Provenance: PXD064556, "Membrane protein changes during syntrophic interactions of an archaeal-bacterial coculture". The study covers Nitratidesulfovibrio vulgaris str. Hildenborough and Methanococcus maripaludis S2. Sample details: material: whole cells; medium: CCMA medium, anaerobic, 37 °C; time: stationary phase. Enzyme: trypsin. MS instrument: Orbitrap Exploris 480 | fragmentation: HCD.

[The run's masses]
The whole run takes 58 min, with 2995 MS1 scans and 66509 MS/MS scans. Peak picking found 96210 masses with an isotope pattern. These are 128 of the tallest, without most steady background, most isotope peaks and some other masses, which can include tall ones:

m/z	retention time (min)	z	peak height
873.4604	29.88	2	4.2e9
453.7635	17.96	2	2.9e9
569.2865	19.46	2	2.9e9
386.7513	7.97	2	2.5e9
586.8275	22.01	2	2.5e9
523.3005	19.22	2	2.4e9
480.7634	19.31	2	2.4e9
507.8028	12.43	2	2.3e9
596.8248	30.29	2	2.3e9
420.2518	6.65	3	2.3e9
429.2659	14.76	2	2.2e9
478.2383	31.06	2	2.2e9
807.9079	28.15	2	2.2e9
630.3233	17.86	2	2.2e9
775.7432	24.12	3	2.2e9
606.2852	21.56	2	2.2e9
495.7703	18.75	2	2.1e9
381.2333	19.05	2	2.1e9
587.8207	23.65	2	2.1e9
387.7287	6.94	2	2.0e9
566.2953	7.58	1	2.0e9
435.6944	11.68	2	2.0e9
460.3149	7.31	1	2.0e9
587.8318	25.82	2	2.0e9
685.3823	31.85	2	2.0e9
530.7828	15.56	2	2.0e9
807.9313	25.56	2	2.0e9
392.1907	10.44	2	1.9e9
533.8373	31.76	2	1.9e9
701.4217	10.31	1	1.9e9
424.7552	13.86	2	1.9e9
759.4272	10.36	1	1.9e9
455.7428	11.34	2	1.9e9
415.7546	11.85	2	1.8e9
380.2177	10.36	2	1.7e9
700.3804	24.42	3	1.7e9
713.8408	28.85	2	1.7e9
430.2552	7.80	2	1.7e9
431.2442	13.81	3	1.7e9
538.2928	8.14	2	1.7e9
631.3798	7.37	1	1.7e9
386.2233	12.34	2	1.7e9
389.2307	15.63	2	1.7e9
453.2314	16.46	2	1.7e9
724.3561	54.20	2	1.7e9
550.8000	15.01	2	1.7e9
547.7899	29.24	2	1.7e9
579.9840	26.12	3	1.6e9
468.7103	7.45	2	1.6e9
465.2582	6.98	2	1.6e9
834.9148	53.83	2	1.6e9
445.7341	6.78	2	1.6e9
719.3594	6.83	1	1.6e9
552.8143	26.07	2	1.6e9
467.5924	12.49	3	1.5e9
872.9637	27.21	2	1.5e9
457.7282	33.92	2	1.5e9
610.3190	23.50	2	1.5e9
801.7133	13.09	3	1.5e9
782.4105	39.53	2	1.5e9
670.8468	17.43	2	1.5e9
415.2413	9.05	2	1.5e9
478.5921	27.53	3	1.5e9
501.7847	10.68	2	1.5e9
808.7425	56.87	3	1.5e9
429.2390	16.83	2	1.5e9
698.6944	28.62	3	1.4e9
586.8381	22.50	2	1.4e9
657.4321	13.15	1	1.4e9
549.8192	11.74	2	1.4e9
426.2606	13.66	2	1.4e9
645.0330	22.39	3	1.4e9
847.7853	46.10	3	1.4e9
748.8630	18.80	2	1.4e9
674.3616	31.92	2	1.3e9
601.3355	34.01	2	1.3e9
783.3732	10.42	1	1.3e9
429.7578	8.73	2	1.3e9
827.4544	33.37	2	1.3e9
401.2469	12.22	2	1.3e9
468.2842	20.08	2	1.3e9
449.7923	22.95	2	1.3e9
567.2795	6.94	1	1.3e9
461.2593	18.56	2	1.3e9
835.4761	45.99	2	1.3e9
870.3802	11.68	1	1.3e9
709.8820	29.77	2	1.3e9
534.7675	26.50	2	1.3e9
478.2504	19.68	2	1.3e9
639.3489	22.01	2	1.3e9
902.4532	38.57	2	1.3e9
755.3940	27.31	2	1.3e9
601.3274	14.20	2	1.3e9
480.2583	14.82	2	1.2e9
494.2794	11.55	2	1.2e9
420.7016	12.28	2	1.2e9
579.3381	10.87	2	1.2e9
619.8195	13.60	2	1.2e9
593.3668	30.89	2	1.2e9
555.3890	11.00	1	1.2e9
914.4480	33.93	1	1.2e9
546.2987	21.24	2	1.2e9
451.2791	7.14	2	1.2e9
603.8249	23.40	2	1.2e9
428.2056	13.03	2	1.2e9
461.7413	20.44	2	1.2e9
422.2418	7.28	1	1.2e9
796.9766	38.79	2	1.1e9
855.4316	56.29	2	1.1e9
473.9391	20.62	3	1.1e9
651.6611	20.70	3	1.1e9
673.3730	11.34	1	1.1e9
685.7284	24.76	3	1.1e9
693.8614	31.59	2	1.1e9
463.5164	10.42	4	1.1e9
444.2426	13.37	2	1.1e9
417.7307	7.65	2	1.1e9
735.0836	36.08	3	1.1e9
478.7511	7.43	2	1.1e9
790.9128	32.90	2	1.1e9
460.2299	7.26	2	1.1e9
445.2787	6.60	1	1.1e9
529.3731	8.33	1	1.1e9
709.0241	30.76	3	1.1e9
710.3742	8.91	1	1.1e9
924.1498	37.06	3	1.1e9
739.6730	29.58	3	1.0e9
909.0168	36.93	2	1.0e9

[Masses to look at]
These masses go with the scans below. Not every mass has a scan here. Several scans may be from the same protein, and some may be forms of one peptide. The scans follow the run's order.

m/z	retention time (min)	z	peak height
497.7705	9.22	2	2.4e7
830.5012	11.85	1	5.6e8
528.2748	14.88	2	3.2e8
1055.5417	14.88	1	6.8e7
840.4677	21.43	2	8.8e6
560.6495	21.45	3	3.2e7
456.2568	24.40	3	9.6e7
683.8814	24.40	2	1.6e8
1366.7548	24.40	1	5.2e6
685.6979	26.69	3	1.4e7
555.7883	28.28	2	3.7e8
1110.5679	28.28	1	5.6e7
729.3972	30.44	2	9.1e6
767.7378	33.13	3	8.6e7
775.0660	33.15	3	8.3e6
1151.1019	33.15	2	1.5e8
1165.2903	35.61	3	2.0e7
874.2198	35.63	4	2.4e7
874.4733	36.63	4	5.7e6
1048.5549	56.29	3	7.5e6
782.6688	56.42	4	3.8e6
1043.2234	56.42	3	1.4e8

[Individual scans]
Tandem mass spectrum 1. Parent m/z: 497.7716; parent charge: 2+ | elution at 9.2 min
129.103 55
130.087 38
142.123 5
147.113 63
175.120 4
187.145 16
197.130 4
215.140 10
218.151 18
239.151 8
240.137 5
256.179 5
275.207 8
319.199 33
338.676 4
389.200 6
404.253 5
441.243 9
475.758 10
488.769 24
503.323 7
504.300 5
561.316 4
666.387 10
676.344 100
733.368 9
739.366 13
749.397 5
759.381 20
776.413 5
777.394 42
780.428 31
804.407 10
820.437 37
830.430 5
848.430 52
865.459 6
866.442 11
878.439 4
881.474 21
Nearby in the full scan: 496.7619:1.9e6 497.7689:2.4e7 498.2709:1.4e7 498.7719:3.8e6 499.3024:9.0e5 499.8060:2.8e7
Annotation: 147.11 = y1; 218.15 = y2; 319.20 = y3; 739.37 = y7; 256.18 = b2; 504.30 = b4; 561.32 = b5; 676.34 = b6; 338.68 = b6++; 777.39 = b7; 389.20 = b7++; 848.43 = b8; 129.10 = y1-H2O; 130.09 = y1-NH3; 878.44 = y8-NH3; 239.15 = b2-NH3; 759.38 = b7-H2O; 749.40 = a7; 820.44 = a8; 488.77 = precursor-H2O++
Proposed peptide: VRFTGDTAK (prob. 0.99)
From: A-type ATP synthase subunit B (atpB, Q6LYE6, Methanococcus maripaludis)
Apparently also in the isolation window: LTNYVEKK (2+), giving 215.14 = b2; 275.21 = y2; 404.25 = y3; 503.32 = y4; 666.39 = y5; 780.43 = y6; 881.47 = y7

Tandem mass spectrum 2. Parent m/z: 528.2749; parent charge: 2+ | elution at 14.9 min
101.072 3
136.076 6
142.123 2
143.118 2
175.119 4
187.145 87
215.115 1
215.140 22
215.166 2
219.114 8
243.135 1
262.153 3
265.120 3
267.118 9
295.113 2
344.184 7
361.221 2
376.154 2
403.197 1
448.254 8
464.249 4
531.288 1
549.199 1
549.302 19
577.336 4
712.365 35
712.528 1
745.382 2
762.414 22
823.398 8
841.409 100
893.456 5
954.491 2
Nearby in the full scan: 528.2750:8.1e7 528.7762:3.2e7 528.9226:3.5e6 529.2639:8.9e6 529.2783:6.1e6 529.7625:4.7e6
Annotation: 175.12 = y1; 262.15 = y2; 361.22 = y3; 448.25 = y4; 549.30 = y5; 712.37 = y6; 841.41 = y7; 954.49 = y8; 215.14 = b2; 344.18 = b3; 531.29 = y5-H2O; 823.40 = y7-H2O; 187.15 = a2; 243.14 = int(IE); 265.12 = int(YT); 136.08 = immonium Y
Proposed peptide: TIEYTSVSR (prob. 0.99)
From: A-type ATP synthase subunit B (atpB, Q6LYE6, Methanococcus maripaludis)
Apparently also in the isolation window: YMGQLSTTR (2+), giving 295.11 = b2; 464.25 = y4; 577.34 = y5; 762.41 = y7; 893.46 = y8

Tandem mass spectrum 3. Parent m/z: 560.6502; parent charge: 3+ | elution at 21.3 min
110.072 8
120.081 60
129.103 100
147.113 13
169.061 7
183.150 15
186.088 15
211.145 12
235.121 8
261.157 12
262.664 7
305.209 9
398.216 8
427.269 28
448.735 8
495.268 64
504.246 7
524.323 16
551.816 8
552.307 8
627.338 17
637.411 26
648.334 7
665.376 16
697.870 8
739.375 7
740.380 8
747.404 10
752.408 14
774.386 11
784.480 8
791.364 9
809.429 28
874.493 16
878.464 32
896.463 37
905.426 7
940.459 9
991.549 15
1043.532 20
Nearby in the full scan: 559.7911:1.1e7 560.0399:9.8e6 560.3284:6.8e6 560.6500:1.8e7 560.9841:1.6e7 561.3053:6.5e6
Annotation: 147.11 = y1; 261.16 = y2; 398.22 = y3; 495.27 = y4; 665.38 = y6; 752.41 = y7; 809.43 = y8; 896.46 = y9; 448.74 = y9++; 1043.53 = y10; 627.34 = y12++; 186.09 = b2; 427.27 = b4; 524.32 = b5; 262.66 = b5++; 637.41 = b6; 784.48 = b7; 129.10 = y1-H2O; 169.06 = b2-NH3; 183.15 = int(IP-CO); 211.15 = int(IP); 235.12 = int(PH); 110.07 = immonium H; 120.08 = immonium F
Proposed peptide: GQKIPIFSGSGLPHNK (prob. 0.99)
From: A-type ATP synthase subunit B (atpB, Q6LYE6, Methanococcus maripaludis)

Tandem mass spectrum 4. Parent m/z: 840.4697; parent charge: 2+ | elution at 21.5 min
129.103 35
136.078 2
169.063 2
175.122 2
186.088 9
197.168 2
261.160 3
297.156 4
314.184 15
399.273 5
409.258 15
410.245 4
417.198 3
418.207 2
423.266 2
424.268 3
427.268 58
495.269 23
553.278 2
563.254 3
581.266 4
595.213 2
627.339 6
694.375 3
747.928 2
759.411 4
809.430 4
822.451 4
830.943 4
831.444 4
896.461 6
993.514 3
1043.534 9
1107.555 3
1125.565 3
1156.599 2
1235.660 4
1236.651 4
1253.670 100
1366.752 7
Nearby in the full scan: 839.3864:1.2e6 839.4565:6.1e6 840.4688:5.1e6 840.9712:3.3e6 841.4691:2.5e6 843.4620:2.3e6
Same neutral mass as scan 3, at another charge and at about the same time. Recurring here: that scan's b2, b4, y2, y4, y8, y9, y10 and y12++.
Annotation: 261.16 = y2; 495.27 = y4; 809.43 = y8; 896.46 = y9; 1043.53 = y10; 1253.67 = y12; 627.34 = y12++; 1366.75 = y13; 747.93 = y14++; 186.09 = b2; 314.18 = b3; 427.27 = b4; 129.10 = y1-H2O; 1235.66 = y12-H2O; 1236.65 = y12-NH3; 169.06 = b2-NH3; 297.16 = b3-NH3; 409.26 = b4-H2O; 410.25 = b4-NH3; 399.27 = a4
Proposed peptide: GQKIPIFSGSGLPHNK (prob. 0.99)
From: A-type ATP synthase subunit B (atpB, Q6LYE6, Methanococcus maripaludis)

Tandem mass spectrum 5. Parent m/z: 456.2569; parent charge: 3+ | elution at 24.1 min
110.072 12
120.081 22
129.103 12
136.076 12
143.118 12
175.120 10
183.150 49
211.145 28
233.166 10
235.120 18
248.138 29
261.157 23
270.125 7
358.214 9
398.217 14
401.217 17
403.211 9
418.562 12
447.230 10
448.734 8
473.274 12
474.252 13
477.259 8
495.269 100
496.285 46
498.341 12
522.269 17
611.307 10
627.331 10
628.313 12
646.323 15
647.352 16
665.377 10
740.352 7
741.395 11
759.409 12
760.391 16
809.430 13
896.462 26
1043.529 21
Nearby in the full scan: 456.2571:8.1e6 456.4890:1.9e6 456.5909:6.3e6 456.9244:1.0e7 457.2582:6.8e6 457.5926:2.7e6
Compared with scan 4, this peptide measures about 313.18 Da lighter. Recurring here: that scan's y2, y4, y8, y9 and y10.
Annotation: 261.16 = y2; 398.22 = y3; 495.27 = y4; 248.14 = y4++; 665.38 = y6; 809.43 = y8; 896.46 = y9; 448.73 = y9++; 1043.53 = y10; 522.27 = y10++; 418.56 = y12+++; 211.15 = b2; 759.41 = b8; 129.10 = y1-H2O; 477.26 = y4-H2O; 741.40 = b8-H2O; 183.15 = a2; 235.12 = int(PH); 358.21 = int(PIF); 110.07 = immonium H; 120.08 = immonium F
Proposed peptide: IPIFSGSGLPHNK (prob. 0.99)
From: A-type ATP synthase subunit B (atpB, Q6LYE6, Methanococcus maripaludis)

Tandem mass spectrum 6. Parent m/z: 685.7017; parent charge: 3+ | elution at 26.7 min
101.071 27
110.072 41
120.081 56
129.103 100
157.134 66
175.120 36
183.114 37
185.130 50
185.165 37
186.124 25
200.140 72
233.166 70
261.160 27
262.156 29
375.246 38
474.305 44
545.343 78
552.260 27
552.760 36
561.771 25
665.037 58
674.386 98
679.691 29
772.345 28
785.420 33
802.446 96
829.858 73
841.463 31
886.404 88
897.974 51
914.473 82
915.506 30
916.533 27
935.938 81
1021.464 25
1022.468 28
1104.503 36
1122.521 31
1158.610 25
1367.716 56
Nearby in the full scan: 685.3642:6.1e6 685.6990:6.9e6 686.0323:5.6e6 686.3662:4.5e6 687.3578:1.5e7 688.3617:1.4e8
Annotation: 1367.72 = y13; 897.97 = y18++; 261.16 = b2; 785.42 = b8; 129.10 = y1-H2O; 233.17 = a2; 679.69 = precursor-H2O+++; 120.08 = immonium F
Proposed peptide: IFNGAGKPLDGGPEIIAEEK (prob. 0.60); alternatively something unlisted (prob. 0.40)
From: A-type ATP synthase subunit B (atpB, Q6LYE6, Methanococcus maripaludis), if the peptide is right

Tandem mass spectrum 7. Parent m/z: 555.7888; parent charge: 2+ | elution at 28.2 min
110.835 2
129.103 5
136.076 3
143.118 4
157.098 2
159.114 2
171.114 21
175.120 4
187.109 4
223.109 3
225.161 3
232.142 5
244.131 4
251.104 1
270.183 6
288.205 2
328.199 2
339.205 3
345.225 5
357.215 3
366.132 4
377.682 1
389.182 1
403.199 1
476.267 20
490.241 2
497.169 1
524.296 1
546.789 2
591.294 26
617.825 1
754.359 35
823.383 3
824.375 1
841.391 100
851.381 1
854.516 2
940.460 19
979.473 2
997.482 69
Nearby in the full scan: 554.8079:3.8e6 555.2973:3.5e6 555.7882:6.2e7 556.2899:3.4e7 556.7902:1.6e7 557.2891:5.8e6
Annotation: 175.12 = y1; 232.14 = y2; 345.23 = y3; 476.27 = y4; 591.29 = y5; 754.36 = y6; 377.68 = y6++; 841.39 = y7; 940.46 = y8; 997.48 = y9; 171.11 = b2; 270.18 = b3; 357.22 = b4; 328.20 = y3-NH3; 823.38 = y7-H2O; 979.47 = y9-H2O; 490.24 = y9-H2O++; 339.21 = b4-H2O; 143.12 = a2; 129.10 = int(GV-CO); 157.10 = int(GV); 159.11 = int(VS-CO); 187.11 = int(VS); 223.11 = int(SY-CO); 244.13 = int(GVS); 251.10 = int(SY); 366.13 = int(SYD); 497.17 = int(SYDM); 136.08 = immonium Y
Proposed peptide: IGVSYDMLGR (prob. 0.99)
From: A-type ATP synthase subunit B (atpB, Q6LYE6, Methanococcus maripaludis)

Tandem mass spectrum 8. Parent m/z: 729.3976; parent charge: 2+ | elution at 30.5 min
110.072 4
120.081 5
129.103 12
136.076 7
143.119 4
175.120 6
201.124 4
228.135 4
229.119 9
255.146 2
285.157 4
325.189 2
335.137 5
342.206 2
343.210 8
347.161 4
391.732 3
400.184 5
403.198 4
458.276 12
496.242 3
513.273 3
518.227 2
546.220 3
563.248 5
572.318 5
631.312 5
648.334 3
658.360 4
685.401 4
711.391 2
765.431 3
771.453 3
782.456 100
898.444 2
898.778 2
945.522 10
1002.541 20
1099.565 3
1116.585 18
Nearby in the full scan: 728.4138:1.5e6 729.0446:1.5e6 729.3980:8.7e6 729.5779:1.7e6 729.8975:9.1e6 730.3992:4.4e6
Annotation: 175.12 = y1; 458.28 = y4; 572.32 = y5; 685.40 = y6; 343.21 = y6++; 782.46 = y7; 391.73 = y7++; 945.52 = y8; 1002.54 = y9; 1116.59 = y10; 229.12 = b2; 342.21 = b3; 513.27 = b5; 765.43 = y7-NH3; 1099.57 = y10-NH3; 496.24 = b5-NH3; 201.12 = a2; 228.14 = int(IN); 285.16 = int(ING); 325.19 = int(PLN); 335.14 = int(NGY); 400.18 = int(DING); 136.08 = immonium Y
Proposed peptide: LDINGYPLNPVSR (prob. 0.99)
From: A-type ATP synthase subunit B (atpB, Q6LYE6, Methanococcus maripaludis)

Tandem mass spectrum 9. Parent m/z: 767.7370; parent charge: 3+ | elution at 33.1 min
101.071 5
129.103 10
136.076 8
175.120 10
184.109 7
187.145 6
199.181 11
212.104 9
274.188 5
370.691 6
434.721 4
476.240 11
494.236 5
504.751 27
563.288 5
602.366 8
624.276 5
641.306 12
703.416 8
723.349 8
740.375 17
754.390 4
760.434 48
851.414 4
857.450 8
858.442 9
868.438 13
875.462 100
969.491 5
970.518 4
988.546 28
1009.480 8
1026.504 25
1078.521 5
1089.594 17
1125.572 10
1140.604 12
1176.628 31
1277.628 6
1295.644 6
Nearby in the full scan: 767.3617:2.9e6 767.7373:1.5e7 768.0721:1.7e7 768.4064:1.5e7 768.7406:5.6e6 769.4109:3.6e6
Annotation: 175.12 = y1; 274.19 = y2; 602.37 = y5; 703.42 = y6; 760.43 = y7; 875.46 = y8; 988.55 = y9; 1089.59 = y10; 1176.63 = y11; 212.10 = b2; 494.24 = b5; 641.31 = b6; 740.38 = b7; 868.44 = b8; 969.49 = b9; 1026.50 = b10; 1125.57 = b11; 857.45 = y8-H2O; 858.44 = y8-NH3; 624.28 = b6-NH3; 723.35 = b7-NH3; 851.41 = b8-NH3; 1009.48 = b10-NH3; 1295.64 = b13-H2O; 184.11 = a2; 101.07 = immonium Q
Proposed peptide: NPPNAFVQTGVSTIDGTNTLVR (prob. 0.99)
From: A-type ATP synthase subunit B (atpB, Q6LYE6, Methanococcus maripaludis)

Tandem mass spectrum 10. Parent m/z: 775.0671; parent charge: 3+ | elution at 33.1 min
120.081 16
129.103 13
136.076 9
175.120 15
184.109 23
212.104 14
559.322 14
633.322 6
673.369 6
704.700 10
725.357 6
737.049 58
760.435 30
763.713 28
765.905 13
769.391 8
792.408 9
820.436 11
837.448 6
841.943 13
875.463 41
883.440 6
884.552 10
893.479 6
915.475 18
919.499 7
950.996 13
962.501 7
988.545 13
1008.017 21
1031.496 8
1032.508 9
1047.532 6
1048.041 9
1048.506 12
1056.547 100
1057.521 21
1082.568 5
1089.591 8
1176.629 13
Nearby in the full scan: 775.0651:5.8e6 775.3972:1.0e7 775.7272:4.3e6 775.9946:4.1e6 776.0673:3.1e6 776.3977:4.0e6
Annotation: none made
Proposed peptide: no confident match

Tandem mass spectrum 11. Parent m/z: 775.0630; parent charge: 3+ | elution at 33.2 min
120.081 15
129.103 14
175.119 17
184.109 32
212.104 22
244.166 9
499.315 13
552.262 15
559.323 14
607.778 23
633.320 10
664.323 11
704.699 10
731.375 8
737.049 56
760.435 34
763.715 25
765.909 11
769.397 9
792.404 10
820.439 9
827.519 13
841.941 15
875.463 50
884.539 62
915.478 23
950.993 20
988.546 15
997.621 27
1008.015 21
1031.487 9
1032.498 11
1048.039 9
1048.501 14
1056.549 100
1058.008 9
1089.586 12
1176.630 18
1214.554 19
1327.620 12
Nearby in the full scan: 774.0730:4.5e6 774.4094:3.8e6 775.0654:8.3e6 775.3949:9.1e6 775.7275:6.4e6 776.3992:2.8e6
Annotation: none made
Proposed peptide: no confident match

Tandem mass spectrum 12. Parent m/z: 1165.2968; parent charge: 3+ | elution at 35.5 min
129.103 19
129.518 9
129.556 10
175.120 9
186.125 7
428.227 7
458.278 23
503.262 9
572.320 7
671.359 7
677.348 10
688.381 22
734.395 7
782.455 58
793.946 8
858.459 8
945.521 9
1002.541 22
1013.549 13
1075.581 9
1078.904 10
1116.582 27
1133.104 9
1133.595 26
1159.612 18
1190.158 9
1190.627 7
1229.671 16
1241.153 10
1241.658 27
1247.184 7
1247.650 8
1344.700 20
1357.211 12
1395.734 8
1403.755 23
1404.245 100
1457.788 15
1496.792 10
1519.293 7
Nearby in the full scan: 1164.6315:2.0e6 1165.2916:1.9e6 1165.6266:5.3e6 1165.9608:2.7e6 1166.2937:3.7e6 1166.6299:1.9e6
Compared with scan 8, this peptide measures about 2036.09 Da heavier. Shared peaks include that scan's y1, y4, y5, y7, y8, y9 and y10.
Annotation: 175.12 = y1; 458.28 = y4; 572.32 = y5; 782.46 = y7; 945.52 = y8; 1002.54 = y9; 1116.58 = y10; 1229.67 = y11; 1344.70 = y12; 1457.79 = y13; 1241.15 = y23++; 1403.76 = y26++; 503.26 = b5; 688.38 = b7; 1013.55 = b10; 677.35 = b14++; 1075.58 = b21++; 1133.10 = b22++; 671.36 = b7-NH3; 1159.61 = precursor-NH3+++; 186.13 = int(GK); 1241.66 = y23++ isotope
Proposed peptide: IFNGAGKPLDGGPEIIAEEKLDINGYPLNPVSR (prob. 0.90)
From: A-type ATP synthase subunit B (atpB, Q6LYE6, Methanococcus maripaludis)

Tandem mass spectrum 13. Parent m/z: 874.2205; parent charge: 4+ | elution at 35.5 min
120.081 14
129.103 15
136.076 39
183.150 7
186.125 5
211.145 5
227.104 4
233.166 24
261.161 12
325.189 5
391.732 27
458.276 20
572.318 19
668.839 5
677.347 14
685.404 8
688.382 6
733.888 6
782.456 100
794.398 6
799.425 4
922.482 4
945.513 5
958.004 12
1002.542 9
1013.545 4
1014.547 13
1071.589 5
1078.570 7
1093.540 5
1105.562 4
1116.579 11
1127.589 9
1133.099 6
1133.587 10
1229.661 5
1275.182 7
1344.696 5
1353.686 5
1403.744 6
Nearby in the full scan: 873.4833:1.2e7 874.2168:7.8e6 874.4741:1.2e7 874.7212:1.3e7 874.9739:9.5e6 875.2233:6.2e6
The same neutral mass as scan 12, at another charge and at about the same time. The peaks in common include that scan's y5, y7, y8, y9, y10, y11, y12 and y26++.
Annotation: 458.28 = y4; 572.32 = y5; 685.40 = y6; 782.46 = y7; 391.73 = y7++; 945.51 = y8; 1002.54 = y9; 1116.58 = y10; 1229.66 = y11; 1344.70 = y12; 922.48 = y16++; 958.00 = y17++; 1014.55 = y18++; 1403.74 = y26++; 1078.57 = y31+++; 261.16 = b2; 688.38 = b7; 1013.55 = b10; 1127.59 = b12; 1353.69 = b14; 677.35 = b14++; 733.89 = b15++; 1133.10 = b22++; 1275.18 = b25++; 668.84 = b14-NH3++; 233.17 = a2; 183.15 = int(PL-CO); 186.13 = int(GK); 211.15 = int(PL); 227.10 = int(PE); 325.19 = int(PLN); 120.08 = immonium F; 136.08 = immonium Y
Proposed peptide: IFNGAGKPLDGGPEIIAEEKLDINGYPLNPVSR (prob. 0.99)
From: A-type ATP synthase subunit B (atpB, Q6LYE6, Methanococcus maripaludis)

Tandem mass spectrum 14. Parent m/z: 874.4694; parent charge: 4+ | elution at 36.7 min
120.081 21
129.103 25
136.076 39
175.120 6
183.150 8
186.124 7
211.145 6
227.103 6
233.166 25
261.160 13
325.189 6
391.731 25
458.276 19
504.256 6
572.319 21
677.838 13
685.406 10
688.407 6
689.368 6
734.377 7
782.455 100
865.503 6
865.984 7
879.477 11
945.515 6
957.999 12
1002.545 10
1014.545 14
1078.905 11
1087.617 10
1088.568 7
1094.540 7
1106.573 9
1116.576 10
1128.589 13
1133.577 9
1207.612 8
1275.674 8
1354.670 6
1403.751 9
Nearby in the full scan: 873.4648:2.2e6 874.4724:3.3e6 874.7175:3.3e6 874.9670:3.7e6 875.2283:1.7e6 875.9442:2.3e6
Compared with scan 12, this peptide measures about 0.98 Da heavier. Shared peaks include that scan's y1, y4, y5, y7, y8, y9, y10 and y26++. Shifted by that mass, divided by the ion's charge: scan 12's b7 to 689.37, b10 to 1014.55, b14++ to 677.84, b22++ to 1133.58.
Annotation: 175.12 = y1; 458.28 = y4; 572.32 = y5; 685.41 = y6; 782.46 = y7; 391.73 = y7++; 945.52 = y8; 1002.55 = y9; 1116.58 = y10; 958.00 = y17++; 1403.75 = y26++; 1078.91 = y31+++; 261.16 = b2; 689.37 = b7; 1014.55 = b10; 1128.59 = b12; 1354.67 = b14; 677.84 = b14++; 734.38 = b15++; 1133.58 = b22++; 1275.67 = b25++; 1207.61 = b13-H2O; 233.17 = a2; 183.15 = int(PL-CO); 186.12 = int(GK); 211.15 = int(PL); 227.10 = int(PE); 325.19 = int(PLN); 120.08 = immonium F; 136.08 = immonium Y
Proposed peptide: IFN[Deamidated]GAGKPLDGGPEIIAEEKLDINGYPLNPVSR (prob. 0.90)
From: A-type ATP synthase subunit B (atpB, Q6LYE6, Methanococcus maripaludis)

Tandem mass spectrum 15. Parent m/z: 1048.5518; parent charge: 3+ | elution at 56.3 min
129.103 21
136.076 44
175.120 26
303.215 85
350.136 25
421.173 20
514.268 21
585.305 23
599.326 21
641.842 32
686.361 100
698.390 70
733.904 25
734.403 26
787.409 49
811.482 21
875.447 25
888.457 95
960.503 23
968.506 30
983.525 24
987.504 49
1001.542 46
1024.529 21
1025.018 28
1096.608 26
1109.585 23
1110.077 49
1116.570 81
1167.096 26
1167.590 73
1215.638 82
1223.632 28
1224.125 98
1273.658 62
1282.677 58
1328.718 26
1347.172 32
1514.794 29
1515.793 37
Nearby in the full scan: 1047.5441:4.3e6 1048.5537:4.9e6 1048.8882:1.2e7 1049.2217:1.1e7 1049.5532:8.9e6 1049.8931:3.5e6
Annotation: 175.12 = y1; 303.22 = y2; 686.36 = y6; 787.41 = y7; 888.46 = y8; 1001.54 = y9; 1116.57 = y10; 1215.64 = y11; 1328.72 = y12; 1514.79 = y14; 1024.53 = y19++; 1109.59 = y21++; 1167.10 = y22++; 1223.63 = y23++; 1515.79 = y29++; 599.33 = b6; 698.39 = b7; 811.48 = b8; 983.53 = b10; 1096.61 = b11; 1282.68 = b13; 350.14 = int(YGE); 421.17 = int(AYGE); 136.08 = immonium Y
Proposed peptide: IAGPLM[Oxidation]VIDGIEGIAYGEIVDITTPNGDKR (prob. 0.99)
From: A-type ATP synthase subunit B (atpB, Q6LYE6, Methanococcus maripaludis)

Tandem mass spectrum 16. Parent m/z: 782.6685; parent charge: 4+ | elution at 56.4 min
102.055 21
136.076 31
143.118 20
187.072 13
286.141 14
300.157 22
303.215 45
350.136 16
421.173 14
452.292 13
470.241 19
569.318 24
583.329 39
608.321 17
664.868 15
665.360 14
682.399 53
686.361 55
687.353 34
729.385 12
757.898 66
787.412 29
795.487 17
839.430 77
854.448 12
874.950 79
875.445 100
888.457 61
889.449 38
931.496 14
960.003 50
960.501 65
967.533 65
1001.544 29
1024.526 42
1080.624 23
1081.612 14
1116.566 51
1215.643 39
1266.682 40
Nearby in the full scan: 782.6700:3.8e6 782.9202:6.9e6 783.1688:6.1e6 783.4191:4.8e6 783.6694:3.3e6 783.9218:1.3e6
Relative to scan 15, the neutral mass is about 15.99 Da lighter. Shared peaks include scan 15's y2, y6, y7, y8, y9, y10, y11 and y19++. Moved by the same mass: that scan's b6 to 583.33, b7 to 682.40, b8 to 795.49, b10 to 967.53, b11 to 1080.62.
Annotation: 303.22 = y2; 686.36 = y6; 787.41 = y7; 888.46 = y8; 1001.54 = y9; 1116.57 = y10; 1215.64 = y11; 608.32 = y11++; 664.87 = y12++; 729.39 = y13++; 757.90 = y14++; 839.43 = y15++; 874.95 = y16++; 931.50 = y17++; 960.00 = y18++; 1024.53 = y19++; 452.29 = b5; 583.33 = b6; 682.40 = b7; 795.49 = b8; 967.53 = b10; 1080.62 = b11; 1266.68 = b13; 187.07 = int(EG); 286.14 = int(IDG); 300.16 = int(GIE); 350.14 = int(YGE); 421.17 = int(AYGE); 102.06 = immonium E; 136.08 = immonium Y; 875.45 = y16++ isotope; 960.50 = y18++ isotope
Proposed peptide: IAGPLMVIDGIEGIAYGEIVDITTPNGDKR (prob. 0.99)
From: A-type ATP synthase subunit B (atpB, Q6LYE6, Methanococcus maripaludis)

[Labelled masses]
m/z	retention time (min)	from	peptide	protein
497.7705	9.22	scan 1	VRFTGDTAK	atpB
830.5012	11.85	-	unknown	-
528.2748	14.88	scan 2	TIEYTSVSR	atpB
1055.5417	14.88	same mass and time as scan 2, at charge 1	TIEYTSVSR	atpB
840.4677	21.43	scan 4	GQKIPIFSGSGLPHNK	atpB
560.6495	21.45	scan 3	GQKIPIFSGSGLPHNK	atpB
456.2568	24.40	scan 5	IPIFSGSGLPHNK	atpB
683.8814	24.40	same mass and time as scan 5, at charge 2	IPIFSGSGLPHNK	atpB
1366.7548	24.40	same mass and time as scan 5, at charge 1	IPIFSGSGLPHNK	atpB
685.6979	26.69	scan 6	IFNGAGKPLDGGPEIIAEEK (uncertain)	atpB, if the peptide is right
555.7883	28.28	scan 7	IGVSYDMLGR	atpB
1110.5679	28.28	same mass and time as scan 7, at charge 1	IGVSYDMLGR	atpB
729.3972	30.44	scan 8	LDINGYPLNPVSR	atpB
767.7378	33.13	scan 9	NPPNAFVQTGVSTIDGTNTLVR	atpB
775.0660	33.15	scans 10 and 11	unknown	-
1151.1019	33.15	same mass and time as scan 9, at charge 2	NPPNAFVQTGVSTIDGTNTLVR	atpB
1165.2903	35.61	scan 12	IFNGAGKPLDGGPEIIAEEKLDINGYPLNPVSR	atpB
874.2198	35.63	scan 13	IFNGAGKPLDGGPEIIAEEKLDINGYPLNPVSR	atpB
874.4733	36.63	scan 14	IFN[Deamidated]GAGKPLDGGPEIIAEEKLDINGYPLNPVSR	atpB
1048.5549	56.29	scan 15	IAGPLM[Oxidation]VIDGIEGIAYGEIVDITTPNGDKR	atpB
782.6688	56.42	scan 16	IAGPLMVIDGIEGIAYGEIVDITTPNGDKR	atpB
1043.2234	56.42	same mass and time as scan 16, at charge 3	IAGPLMVIDGIEGIAYGEIVDITTPNGDKR	atpB

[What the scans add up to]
- Scans 1, 2, 3, 4, 5, 7, 8, 9, 12, 13, 14, 15 and 16: 9 peptides of A-type ATP synthase subunit B (atpB, Q6LYE6, Methanococcus maripaludis). These scans cover residues 7-45 and 75-164 of its 462 residues. Scan 6 may belong here too.